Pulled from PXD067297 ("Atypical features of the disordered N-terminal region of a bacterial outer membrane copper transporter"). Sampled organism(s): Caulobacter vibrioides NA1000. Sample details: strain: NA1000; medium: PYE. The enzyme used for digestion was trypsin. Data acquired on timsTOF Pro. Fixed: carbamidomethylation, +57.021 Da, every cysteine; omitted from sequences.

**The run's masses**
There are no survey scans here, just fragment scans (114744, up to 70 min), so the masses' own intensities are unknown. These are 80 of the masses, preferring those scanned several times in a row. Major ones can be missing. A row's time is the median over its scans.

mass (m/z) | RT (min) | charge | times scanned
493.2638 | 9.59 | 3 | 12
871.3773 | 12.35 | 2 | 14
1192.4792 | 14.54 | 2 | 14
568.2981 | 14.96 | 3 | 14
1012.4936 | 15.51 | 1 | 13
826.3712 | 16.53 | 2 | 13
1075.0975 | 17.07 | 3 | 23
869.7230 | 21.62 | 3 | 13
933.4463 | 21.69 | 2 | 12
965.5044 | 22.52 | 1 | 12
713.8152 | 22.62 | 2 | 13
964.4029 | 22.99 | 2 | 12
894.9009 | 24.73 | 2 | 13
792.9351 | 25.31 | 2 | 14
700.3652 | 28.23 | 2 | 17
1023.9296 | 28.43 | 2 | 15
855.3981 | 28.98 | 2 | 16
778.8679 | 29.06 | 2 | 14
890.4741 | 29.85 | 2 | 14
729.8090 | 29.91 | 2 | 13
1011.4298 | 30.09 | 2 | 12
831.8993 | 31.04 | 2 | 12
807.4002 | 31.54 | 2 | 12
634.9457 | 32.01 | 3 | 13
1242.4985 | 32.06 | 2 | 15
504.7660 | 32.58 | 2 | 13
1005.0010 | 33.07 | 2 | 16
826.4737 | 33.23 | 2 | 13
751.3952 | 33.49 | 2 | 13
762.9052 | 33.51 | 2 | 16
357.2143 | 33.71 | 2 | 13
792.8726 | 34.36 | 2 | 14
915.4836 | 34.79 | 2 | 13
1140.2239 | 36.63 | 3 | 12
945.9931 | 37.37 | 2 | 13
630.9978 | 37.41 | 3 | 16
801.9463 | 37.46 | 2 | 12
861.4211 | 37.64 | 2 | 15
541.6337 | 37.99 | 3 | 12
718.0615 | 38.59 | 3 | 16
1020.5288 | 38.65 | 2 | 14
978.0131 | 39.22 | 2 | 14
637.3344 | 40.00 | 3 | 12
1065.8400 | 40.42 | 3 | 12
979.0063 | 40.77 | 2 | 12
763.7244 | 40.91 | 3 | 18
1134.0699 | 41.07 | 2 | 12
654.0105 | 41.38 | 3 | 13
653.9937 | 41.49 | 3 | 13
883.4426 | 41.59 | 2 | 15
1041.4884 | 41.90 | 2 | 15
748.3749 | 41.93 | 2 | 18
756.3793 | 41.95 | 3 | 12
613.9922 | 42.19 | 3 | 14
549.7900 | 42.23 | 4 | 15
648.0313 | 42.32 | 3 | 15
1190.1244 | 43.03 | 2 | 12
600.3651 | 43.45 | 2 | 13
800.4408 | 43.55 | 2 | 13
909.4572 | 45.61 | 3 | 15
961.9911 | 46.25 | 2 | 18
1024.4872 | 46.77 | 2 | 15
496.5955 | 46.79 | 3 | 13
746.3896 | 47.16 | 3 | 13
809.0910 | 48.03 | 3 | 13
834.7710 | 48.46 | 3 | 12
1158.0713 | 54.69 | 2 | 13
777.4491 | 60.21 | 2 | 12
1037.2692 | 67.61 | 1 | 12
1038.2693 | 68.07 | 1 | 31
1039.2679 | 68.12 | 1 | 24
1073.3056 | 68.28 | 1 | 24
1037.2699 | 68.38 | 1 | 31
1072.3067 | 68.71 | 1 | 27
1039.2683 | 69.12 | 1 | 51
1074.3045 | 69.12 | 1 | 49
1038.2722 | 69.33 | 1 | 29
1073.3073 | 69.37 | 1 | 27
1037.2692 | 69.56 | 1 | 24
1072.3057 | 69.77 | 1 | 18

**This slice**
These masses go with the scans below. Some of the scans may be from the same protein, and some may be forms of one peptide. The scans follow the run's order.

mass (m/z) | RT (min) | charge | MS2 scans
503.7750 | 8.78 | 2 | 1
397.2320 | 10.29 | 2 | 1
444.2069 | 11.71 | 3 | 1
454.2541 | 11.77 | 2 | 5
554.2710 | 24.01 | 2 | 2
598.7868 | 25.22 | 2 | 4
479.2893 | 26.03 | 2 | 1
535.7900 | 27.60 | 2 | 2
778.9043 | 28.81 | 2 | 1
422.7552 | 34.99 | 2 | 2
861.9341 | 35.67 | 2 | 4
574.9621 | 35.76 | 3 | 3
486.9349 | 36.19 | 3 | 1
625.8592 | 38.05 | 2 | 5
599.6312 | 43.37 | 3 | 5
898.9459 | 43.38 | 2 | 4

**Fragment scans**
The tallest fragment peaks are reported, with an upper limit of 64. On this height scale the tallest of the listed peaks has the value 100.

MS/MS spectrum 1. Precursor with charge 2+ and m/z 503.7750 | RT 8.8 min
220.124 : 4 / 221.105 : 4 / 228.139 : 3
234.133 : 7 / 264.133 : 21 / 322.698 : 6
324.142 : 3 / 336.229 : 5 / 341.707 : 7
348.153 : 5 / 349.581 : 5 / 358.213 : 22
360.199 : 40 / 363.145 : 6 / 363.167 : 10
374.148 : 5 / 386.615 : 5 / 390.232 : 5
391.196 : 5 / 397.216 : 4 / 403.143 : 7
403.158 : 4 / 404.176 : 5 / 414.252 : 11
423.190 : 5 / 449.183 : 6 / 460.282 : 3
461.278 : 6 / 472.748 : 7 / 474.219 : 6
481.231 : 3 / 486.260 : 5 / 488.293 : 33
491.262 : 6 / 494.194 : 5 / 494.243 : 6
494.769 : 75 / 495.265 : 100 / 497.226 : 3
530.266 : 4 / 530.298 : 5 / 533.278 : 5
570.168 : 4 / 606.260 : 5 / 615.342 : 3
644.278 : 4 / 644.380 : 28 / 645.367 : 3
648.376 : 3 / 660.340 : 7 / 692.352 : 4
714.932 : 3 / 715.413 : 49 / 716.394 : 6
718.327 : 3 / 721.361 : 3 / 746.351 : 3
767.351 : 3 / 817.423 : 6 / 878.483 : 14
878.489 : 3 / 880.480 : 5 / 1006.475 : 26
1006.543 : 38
Candidate peptides: {"QYAGVKGGAR": "confident"}
From: 2-oxoglutarate-dependent ethylene/succinate-forming enzyme (CCNA_00200, A0A0H3C4P2)
Identified fragments: y4 at 360.199, y5 at 488.293, y7 at 644.380, y7++ at 322.698, y8 at 715.413, y8++ at 358.213, y9 at 878.483, b3 at 363.167, b4-NH3 at 403.158, a2 at 264.133, precursor-H2O++ at 494.769, precursor-NH3++ at 495.265, precursor at 1006.543, int. YAGV at 391.196

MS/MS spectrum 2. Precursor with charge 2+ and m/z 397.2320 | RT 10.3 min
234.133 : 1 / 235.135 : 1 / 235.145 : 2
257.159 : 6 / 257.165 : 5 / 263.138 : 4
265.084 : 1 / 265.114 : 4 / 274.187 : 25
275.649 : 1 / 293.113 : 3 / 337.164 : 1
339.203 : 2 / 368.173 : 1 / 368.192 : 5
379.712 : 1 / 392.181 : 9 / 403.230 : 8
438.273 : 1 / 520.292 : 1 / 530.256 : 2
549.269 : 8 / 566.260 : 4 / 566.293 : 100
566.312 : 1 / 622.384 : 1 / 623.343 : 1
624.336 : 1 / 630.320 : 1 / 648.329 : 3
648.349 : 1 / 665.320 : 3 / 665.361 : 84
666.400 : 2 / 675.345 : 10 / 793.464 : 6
Candidate peptides: {"KQYAGVK": "leaning"}
From: 2-oxoglutarate-dependent ethylene/succinate-forming enzyme (CCNA_00200, A0A0H3C4P2), if the peptide is right
Identified fragments: y6 at 665.361, b2 at 257.159, y6-NH3 at 648.329, b6-NH3 at 630.320

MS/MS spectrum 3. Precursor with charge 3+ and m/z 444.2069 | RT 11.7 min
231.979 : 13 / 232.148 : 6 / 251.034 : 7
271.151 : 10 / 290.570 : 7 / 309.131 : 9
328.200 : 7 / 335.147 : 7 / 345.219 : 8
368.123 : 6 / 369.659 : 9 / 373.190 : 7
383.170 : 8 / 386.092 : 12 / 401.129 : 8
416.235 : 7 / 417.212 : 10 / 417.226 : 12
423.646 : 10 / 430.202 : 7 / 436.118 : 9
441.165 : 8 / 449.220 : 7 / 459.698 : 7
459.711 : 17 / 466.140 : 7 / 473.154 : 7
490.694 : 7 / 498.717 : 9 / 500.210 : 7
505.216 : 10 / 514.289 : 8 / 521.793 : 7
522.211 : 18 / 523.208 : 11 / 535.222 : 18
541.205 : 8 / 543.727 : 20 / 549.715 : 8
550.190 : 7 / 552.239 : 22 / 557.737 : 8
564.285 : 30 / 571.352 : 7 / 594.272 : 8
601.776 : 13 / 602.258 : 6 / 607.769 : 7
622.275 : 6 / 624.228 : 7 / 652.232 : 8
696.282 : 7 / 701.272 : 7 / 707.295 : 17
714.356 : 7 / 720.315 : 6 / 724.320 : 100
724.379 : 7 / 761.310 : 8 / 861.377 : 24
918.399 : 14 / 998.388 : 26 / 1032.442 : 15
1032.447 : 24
Candidate peptides: {"AGVANGHCFQNR": "confident"}
From: Cupin type-2 domain-containing protein (CCNA_00276, A0A0H3C6E8)
Identified fragments: y3 at 417.226, y4 at 564.285, y5 at 724.320, y6 at 861.377, y7 at 918.399, y7++ at 459.698, y8 at 1032.442, y9++ at 552.239, y10++ at 601.776, y2-H2O at 271.151, y5-NH3 at 707.295, y9-NH3++ at 543.727, int. NGH at 309.131

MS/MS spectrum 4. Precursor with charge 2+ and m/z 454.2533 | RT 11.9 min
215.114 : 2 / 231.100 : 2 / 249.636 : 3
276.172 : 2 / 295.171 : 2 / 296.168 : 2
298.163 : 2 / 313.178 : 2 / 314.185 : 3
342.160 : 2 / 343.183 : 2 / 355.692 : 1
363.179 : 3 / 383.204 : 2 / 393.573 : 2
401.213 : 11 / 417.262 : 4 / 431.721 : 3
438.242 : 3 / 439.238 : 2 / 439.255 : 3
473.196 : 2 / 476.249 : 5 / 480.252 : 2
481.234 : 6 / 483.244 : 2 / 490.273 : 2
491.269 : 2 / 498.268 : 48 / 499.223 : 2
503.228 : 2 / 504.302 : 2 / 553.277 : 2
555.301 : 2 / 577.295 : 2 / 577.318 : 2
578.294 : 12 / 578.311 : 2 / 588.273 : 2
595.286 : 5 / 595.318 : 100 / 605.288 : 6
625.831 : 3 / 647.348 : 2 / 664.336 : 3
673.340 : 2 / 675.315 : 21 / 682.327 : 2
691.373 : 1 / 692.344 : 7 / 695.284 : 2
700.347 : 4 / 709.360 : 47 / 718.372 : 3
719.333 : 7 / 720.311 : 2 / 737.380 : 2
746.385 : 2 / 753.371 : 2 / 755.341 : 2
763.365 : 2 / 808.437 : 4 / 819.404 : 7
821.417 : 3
Candidate peptides: {"VVNPPPER": "confident"}
From: 2-oxoglutarate-dependent ethylene/succinate-forming enzyme (CCNA_00200, A0A0H3C4P2)
Identified fragments: y3 at 401.213, y4 at 498.268, y4++ at 249.636, y5 at 595.318, y5++ at 298.163, y6 at 709.360, y7 at 808.437, y3-H2O at 383.204, y4-H2O at 480.252, y4-NH3 at 481.234, y5-NH3 at 578.294

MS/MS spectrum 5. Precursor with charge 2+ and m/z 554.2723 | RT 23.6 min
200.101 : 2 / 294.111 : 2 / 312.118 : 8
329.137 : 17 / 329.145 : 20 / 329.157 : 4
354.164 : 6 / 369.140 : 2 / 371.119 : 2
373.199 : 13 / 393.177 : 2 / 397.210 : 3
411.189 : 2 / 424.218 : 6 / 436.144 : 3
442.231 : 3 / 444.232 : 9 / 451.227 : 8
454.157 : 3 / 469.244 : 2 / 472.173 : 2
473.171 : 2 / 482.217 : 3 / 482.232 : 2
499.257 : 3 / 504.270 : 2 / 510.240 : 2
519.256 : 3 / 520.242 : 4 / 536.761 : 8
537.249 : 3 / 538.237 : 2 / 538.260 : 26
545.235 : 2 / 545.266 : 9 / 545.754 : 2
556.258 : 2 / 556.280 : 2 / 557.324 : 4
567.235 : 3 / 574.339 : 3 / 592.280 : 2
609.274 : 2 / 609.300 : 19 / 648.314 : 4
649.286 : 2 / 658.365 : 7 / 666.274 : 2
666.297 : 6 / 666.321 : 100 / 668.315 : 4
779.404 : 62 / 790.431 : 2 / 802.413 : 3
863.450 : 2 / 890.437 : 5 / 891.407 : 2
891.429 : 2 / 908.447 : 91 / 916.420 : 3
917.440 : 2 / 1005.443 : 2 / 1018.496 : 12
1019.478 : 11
Candidate peptides: {"AQELGASFER": "confident"}
From: 2-oxoglutarate-dependent ethylene/succinate-forming enzyme (CCNA_00200, A0A0H3C4P2)
Identified fragments: y3 at 451.227, y4 at 538.260, y5 at 609.300, y6 at 666.321, y7 at 779.404, y8 at 908.447, b2 at 200.101, b3 at 329.145, b4 at 442.231, b5 at 499.257, y4-H2O at 520.242, y5-NH3 at 592.280, y6-H2O at 648.314, y6-NH3 at 649.286, y8-H2O at 890.437, y8-NH3 at 891.429, y9-H2O at 1018.496, y9-NH3 at 1019.478, y9-NH3++ at 510.240, b3-NH3 at 312.118, b4-H2O at 424.218, b5-NH3 at 482.232, b9-NH3 at 916.420, precursor-H2O++ at 545.266, precursor-NH3++ at 545.754

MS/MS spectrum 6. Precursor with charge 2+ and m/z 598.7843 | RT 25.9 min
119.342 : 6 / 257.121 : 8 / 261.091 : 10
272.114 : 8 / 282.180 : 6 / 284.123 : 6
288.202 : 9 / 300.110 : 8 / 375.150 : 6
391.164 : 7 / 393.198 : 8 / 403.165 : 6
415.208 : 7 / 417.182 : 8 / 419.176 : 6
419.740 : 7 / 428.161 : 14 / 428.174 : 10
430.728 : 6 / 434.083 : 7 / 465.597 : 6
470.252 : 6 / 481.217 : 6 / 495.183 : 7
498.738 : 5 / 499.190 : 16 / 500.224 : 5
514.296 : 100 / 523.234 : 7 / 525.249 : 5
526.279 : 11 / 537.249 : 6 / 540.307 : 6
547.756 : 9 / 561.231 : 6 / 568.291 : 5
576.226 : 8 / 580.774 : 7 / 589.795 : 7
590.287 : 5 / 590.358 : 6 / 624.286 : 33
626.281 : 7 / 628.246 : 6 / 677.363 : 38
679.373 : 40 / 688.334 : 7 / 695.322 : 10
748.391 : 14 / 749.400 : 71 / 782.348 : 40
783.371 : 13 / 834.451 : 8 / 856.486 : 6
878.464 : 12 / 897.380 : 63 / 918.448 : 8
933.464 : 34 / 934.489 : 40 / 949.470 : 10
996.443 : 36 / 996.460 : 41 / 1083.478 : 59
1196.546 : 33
Candidate peptides: {"ISVDSATMMNK": "confident"}
From: 1-deoxy-D-xylulose 5-phosphate reductoisomerase (dxr, B8GWR7)
Identified fragments: y4 at 523.234, y5 at 624.286, y6 at 695.322, y7 at 782.348, y8 at 897.380, y9 at 996.443, y9++ at 498.738, y10 at 1083.478, b3-H2O at 282.180, int. DSAT at 375.150, int. SATM at 391.164

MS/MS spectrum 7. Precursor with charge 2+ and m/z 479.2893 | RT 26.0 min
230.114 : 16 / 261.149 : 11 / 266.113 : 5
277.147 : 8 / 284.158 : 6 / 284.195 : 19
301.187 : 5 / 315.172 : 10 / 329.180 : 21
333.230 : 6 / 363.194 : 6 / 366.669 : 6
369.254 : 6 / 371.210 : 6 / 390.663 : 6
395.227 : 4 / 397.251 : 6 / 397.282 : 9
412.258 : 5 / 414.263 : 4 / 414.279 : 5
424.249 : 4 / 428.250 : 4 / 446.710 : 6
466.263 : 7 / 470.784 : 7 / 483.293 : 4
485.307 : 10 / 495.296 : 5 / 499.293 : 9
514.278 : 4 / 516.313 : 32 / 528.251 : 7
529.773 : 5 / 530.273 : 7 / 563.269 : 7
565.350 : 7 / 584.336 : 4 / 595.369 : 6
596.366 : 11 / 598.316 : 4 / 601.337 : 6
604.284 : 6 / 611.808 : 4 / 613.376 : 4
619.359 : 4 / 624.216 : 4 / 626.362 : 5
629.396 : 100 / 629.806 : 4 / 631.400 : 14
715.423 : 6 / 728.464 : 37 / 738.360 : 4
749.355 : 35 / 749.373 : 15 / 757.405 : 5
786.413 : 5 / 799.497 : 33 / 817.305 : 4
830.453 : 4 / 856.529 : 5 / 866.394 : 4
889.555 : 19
Candidate peptides: {"TGAVIALANK": "confident"}
From: 1-deoxy-D-xylulose 5-phosphate reductoisomerase (dxr, B8GWR7)
Identified fragments: y5 at 516.313, y6 at 629.396, y7 at 728.464, y8 at 799.497, y9 at 856.529, b3 at 230.114, b4 at 329.180, y3-NH3 at 315.172, y4-NH3 at 428.250, y5-NH3 at 499.293, b5-H2O at 424.249, b6-H2O at 495.296, a4 at 301.187, precursor-NH3++ at 470.784, int. AVI at 284.195, int. VIAL at 397.282

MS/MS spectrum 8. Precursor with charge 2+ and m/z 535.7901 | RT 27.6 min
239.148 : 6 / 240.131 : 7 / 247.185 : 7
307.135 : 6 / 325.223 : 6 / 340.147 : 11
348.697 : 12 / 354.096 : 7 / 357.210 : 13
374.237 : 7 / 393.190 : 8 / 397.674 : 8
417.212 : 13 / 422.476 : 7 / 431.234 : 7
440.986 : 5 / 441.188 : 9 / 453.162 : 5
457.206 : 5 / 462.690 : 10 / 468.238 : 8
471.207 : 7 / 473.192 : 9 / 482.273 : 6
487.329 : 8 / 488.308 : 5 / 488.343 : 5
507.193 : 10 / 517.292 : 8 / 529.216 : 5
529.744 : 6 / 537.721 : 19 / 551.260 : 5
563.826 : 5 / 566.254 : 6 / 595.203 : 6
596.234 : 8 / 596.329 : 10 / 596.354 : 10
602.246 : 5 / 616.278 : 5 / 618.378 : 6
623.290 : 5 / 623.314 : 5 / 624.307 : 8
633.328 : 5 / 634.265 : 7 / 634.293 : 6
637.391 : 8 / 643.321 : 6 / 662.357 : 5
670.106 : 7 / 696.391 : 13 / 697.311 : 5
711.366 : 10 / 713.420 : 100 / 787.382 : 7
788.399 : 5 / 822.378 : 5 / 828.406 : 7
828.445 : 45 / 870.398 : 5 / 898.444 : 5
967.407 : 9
Candidate peptides: no peptide assigned

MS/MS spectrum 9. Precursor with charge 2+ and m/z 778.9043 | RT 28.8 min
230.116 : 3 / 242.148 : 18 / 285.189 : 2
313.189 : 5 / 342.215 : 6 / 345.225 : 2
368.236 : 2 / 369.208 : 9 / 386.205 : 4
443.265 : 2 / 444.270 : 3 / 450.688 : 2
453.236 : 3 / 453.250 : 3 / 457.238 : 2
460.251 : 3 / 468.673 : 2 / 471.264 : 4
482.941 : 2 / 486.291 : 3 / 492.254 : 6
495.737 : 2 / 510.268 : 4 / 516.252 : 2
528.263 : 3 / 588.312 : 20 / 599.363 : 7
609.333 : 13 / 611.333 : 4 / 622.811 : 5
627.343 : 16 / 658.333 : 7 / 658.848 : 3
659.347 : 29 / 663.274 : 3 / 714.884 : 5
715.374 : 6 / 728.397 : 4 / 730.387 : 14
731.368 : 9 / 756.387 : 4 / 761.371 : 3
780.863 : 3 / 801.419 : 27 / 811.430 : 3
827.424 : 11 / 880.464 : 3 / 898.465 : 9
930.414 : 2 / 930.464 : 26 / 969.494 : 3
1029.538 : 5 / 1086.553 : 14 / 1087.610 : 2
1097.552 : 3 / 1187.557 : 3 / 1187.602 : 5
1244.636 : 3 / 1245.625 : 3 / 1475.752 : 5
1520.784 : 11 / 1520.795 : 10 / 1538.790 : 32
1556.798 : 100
Candidate peptides: {"AGLAGTGVEAAAGADAVR": "confident"}
From: 1-deoxy-D-xylulose 5-phosphate reductoisomerase (dxr, B8GWR7)
Identified fragments: y3 at 345.225, y4 at 460.251, y6 at 588.312, y7 at 659.347, y8 at 730.387, y9 at 801.419, y10 at 930.464, y11 at 1029.538, y12 at 1086.553, y13 at 1187.602, y14 at 1244.636, y14++ at 622.811, y15++ at 658.333, y16++ at 714.884, b3 at 242.148, b4 at 313.189, b6 at 471.264, b8 at 627.343, b9 at 756.387, b10 at 827.424, b11 at 898.465, b12 at 969.494, b14 at 1097.552, b6-H2O at 453.250, b7-H2O at 510.268, b8-H2O at 609.333, b11-H2O at 880.464, a6 at 443.265, a9 at 728.397, precursor at 1556.798

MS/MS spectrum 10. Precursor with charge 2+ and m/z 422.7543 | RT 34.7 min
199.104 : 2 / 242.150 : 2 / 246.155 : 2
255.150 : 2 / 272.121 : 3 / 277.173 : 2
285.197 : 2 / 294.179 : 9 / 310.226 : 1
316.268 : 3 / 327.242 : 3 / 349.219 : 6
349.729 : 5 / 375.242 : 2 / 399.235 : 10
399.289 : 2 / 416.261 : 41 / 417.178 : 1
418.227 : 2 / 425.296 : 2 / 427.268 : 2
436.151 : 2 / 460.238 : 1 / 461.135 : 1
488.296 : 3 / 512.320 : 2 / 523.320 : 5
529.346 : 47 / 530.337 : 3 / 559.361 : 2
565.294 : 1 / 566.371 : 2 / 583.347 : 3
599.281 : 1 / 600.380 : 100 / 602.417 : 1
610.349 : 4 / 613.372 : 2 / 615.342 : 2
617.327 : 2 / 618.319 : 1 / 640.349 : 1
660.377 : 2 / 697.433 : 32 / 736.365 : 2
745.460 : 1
Candidate peptides: {"FPAIGIAR": "confident"}
From: 1-deoxy-D-xylulose 5-phosphate reductoisomerase (dxr, B8GWR7)
Identified fragments: y2 at 246.155, y4 at 416.261, y5 at 529.346, y6 at 600.380, y7 at 697.433, y7++ at 349.219, y4-NH3 at 399.235, y5-NH3 at 512.320, int. AIG at 242.150, int. PAIGIA at 523.320

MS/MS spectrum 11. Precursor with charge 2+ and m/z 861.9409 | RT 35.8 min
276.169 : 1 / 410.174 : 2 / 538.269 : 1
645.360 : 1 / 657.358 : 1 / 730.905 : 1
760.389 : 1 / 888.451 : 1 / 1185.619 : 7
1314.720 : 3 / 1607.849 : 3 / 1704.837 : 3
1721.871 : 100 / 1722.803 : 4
Candidate peptides: {"DFFKPTVQDGNSVLR": "confident"}
From: 2-oxoglutarate-dependent ethylene/succinate-forming enzyme (CCNA_00200, A0A0H3C4P2)
Identified fragments: y6 at 645.360, y7 at 760.389, y8 at 888.451, y11 at 1185.619, y12++ at 657.358, y13++ at 730.905, y14 at 1607.849, b3 at 410.174, b4 at 538.269

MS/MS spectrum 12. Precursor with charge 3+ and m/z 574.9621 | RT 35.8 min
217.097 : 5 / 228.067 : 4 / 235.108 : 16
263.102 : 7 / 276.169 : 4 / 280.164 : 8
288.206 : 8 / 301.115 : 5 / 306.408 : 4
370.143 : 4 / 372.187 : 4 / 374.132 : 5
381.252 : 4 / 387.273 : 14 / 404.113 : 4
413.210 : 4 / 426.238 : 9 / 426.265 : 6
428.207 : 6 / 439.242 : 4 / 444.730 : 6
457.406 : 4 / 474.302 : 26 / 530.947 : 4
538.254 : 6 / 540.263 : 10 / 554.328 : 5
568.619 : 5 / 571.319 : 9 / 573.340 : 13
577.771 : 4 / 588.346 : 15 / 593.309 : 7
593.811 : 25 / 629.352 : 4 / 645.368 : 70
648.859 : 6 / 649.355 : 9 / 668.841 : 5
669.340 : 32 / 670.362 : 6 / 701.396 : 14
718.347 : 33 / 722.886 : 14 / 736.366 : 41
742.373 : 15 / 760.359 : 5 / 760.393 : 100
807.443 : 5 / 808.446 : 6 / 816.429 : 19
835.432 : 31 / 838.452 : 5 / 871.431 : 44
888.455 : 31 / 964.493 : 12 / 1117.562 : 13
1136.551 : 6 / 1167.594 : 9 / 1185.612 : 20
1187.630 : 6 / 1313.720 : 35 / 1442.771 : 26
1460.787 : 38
The same neutral mass as scan 11, at another charge and at about the same time. Shared peaks include that scan's y6, y7, y8 and y11.
Candidate peptides: {"DFFKPTVQDGNSVLR": "confident"}
From: 2-oxoglutarate-dependent ethylene/succinate-forming enzyme (CCNA_00200, A0A0H3C4P2)
Identified fragments: y2 at 288.206, y3 at 387.273, y4 at 474.302, y5 at 588.346, y6 at 645.368, y7 at 760.393, y8 at 888.455, y8++ at 444.730, y11 at 1185.612, y11++ at 593.309, y12 at 1313.720, y13 at 1460.787, b2 at 263.102, b6 at 736.366, b7 at 835.432, b13++ at 718.347, y5-NH3 at 571.319, y7-NH3++ at 372.187, y8-NH3 at 871.431, y13-H2O at 1442.771, a2 at 235.108, a7 at 807.443, int. FK at 276.169, int. QDG at 301.115, int. DGNS at 374.132

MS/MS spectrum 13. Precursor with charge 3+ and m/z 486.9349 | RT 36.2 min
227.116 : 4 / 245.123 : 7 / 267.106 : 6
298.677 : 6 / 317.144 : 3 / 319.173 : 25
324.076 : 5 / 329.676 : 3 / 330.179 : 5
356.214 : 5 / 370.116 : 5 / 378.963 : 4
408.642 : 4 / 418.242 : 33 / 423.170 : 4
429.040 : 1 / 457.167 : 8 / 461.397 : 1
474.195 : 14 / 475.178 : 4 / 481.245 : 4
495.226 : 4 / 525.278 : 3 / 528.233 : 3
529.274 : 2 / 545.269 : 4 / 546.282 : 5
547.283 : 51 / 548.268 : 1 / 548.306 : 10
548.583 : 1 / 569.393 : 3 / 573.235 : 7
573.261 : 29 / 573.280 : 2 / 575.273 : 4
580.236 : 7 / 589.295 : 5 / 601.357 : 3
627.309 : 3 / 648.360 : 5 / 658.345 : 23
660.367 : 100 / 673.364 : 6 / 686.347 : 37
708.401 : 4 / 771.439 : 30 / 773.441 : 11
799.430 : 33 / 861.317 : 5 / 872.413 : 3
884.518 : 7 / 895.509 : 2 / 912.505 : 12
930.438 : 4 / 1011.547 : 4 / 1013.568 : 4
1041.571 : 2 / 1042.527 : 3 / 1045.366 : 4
Candidate peptides: {"SDRDVLLLEVGSR": "confident"}
From: Cupin type-2 domain-containing protein (CCNA_00276, A0A0H3C6E8)
Identified fragments: y3 at 319.173, y4 at 418.242, y5 at 547.283, y6 at 660.367, y7 at 773.441, b4 at 474.195, b5 at 573.261, b6 at 686.347, b7 at 799.430, b8 at 912.505, b9 at 1041.571, y2-NH3 at 245.123, y5-H2O at 529.274, b4-NH3 at 457.167, a5 at 545.269, a7 at 771.439, a8 at 884.518, a9 at 1013.568

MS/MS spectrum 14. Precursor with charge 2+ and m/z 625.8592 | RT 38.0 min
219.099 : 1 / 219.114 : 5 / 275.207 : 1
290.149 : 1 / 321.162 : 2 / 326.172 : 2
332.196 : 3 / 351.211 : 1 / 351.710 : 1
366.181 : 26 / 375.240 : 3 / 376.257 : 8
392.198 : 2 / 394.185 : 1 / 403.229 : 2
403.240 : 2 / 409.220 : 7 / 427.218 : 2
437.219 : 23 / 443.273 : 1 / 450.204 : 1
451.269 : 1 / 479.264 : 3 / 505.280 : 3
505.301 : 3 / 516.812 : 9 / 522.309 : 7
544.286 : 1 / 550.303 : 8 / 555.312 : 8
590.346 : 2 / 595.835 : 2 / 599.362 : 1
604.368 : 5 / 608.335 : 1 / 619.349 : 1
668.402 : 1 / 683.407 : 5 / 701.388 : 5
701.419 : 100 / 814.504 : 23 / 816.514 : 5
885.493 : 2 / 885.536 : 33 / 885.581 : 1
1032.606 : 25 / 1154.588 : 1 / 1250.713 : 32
Candidate peptides: {"AFFALPVETKK": "confident"}
From: 2-oxoglutarate-dependent ethylene/succinate-forming enzyme (CCNA_00200, A0A0H3C4P2)
Identified fragments: y2 at 275.207, y3 at 376.257, y4 at 505.301, y5 at 604.368, y6 at 701.419, y6++ at 351.211, y7 at 814.504, y8 at 885.536, y8++ at 443.273, y9 at 1032.606, y9++ at 516.812, y10++ at 590.346, b2 at 219.114, b3 at 366.181, b4 at 437.219, b5 at 550.303, y6-H2O at 683.407, b10-NH3++ at 544.286, a5 at 522.309, precursor at 1250.713, int. PVE at 326.172, int. FAL at 332.196, int. PVET at 427.218, int. FFAL at 479.264, int. PVETK at 555.312

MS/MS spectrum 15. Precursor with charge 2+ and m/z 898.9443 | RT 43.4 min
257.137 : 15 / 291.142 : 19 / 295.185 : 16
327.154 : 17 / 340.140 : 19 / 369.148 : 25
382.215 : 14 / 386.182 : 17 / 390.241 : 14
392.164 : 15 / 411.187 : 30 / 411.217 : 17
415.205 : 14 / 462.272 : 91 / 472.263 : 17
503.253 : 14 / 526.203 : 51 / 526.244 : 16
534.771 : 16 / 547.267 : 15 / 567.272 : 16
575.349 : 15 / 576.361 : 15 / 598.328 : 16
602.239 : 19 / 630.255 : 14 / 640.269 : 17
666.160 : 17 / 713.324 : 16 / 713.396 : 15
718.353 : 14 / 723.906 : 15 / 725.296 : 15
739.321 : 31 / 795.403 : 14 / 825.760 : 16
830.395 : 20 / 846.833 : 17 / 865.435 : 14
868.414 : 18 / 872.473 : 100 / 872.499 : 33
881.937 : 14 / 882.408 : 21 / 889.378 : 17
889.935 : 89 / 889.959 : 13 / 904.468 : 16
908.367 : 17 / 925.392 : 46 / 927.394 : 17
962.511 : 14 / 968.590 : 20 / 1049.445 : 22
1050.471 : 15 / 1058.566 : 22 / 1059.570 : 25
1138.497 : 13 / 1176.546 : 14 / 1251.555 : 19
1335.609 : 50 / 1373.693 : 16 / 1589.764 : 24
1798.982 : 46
Candidate peptides: {"AHMADNVWPAEIPAFK": "fairly confident"}
From: 2-oxoglutarate-dependent ethylene/succinate-forming enzyme (CCNA_00200, A0A0H3C4P2)
Identified fragments: y4 at 462.272, y5 at 575.349, y8 at 872.499, y9 at 1058.566, b3 at 340.140, b4 at 411.187, b5 at 526.203, b7 at 739.321, b8 at 925.392, b12 at 1335.609, b8-NH3 at 908.367, precursor-H2O++ at 889.935, y9 M+1 at 1059.570

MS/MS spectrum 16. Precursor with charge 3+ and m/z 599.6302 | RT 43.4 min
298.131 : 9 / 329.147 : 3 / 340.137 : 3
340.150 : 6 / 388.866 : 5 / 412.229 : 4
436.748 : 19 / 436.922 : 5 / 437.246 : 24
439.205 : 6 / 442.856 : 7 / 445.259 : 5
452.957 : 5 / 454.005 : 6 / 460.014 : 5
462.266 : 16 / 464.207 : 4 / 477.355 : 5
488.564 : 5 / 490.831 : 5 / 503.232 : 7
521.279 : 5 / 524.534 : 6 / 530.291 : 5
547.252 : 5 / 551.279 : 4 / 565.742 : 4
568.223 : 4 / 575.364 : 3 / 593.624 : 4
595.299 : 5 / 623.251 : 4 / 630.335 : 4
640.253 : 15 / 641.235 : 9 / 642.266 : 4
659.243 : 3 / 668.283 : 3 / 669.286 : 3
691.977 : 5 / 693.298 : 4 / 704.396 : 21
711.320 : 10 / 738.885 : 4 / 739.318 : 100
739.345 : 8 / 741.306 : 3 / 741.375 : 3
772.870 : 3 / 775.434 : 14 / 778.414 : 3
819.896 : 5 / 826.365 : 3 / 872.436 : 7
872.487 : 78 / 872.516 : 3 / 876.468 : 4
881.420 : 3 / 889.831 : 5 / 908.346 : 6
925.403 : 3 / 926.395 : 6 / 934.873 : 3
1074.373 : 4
Same neutral mass as scan 15, in a different charge state and at about the same time. Recurring here: that scan's b7, b8, y4 and y8.
Candidate peptides: {"AHMADNVWPAEIPAFK": "confident"}
From: 2-oxoglutarate-dependent ethylene/succinate-forming enzyme (CCNA_00200, A0A0H3C4P2)
Identified fragments: y4 at 462.266, y5 at 575.364, y6 at 704.396, y7 at 775.434, y8 at 872.487, y8++ at 436.748, b3 at 340.150, b6 at 640.253, b7 at 739.318, b8 at 925.403, b10++ at 547.252, y9-NH3++ at 521.279, a7 at 711.320, precursor-H2O+++ at 593.624, int. DNV at 329.147

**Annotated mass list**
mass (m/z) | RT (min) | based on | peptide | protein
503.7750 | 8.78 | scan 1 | QYAGVKGGAR | 2-oxoglutarate-dependent ethylene/succinate-forming enzyme (A0A0H3C4P2)
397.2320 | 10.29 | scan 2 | KQYAGVK (uncertain) | 2-oxoglutarate-dependent ethylene/succinate-forming enzyme (A0A0H3C4P2), if the peptide is right
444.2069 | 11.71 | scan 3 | AGVANGHCFQNR | Cupin type-2 domain-containing protein (A0A0H3C6E8)
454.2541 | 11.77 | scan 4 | VVNPPPER | 2-oxoglutarate-dependent ethylene/succinate-forming enzyme (A0A0H3C4P2)
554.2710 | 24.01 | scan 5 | AQELGASFER | 2-oxoglutarate-dependent ethylene/succinate-forming enzyme (A0A0H3C4P2)
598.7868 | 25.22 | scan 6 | ISVDSATMMNK | dxr
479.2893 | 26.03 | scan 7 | TGAVIALANK | dxr
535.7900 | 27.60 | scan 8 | unassigned | -
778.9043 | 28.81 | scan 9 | AGLAGTGVEAAAGADAVR | dxr
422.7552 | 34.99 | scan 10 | FPAIGIAR | dxr
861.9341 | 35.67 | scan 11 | DFFKPTVQDGNSVLR | 2-oxoglutarate-dependent ethylene/succinate-forming enzyme (A0A0H3C4P2)
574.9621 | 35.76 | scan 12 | DFFKPTVQDGNSVLR | 2-oxoglutarate-dependent ethylene/succinate-forming enzyme (A0A0H3C4P2)
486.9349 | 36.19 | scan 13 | SDRDVLLLEVGSR | Cupin type-2 domain-containing protein (A0A0H3C6E8)
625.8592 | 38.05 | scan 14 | AFFALPVETKK | 2-oxoglutarate-dependent ethylene/succinate-forming enzyme (A0A0H3C4P2)
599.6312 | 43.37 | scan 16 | AHMADNVWPAEIPAFK | 2-oxoglutarate-dependent ethylene/succinate-forming enzyme (A0A0H3C4P2)
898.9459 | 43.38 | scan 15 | AHMADNVWPAEIPAFK | 2-oxoglutarate-dependent ethylene/succinate-forming enzyme (A0A0H3C4P2)

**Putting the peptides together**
- Scans 1, 4, 5, 11, 12, 14, 15 and 16: 6 peptides of 2-oxoglutarate-dependent ethylene/succinate-forming enzyme (CCNA_00200, A0A0H3C4P2). These scans cover residues 22-31, 56-76, 112-127, 157-171 and 249-256 of its 311 residues. Scan 2 may belong here too.
- Scans 3 and 13: 2 peptides of Cupin type-2 domain-containing protein (CCNA_00276, A0A0H3C6E8). These scans cover residues 96-120 of its 159 residues.
- Scans 6, 7, 9 and 10: 4 peptides of 1-deoxy-D-xylulose 5-phosphate reductoisomerase (dxr, B8GWR7). These scans cover residues 73-90, 119-128, 211-221 and 308-315 of its 399 residues.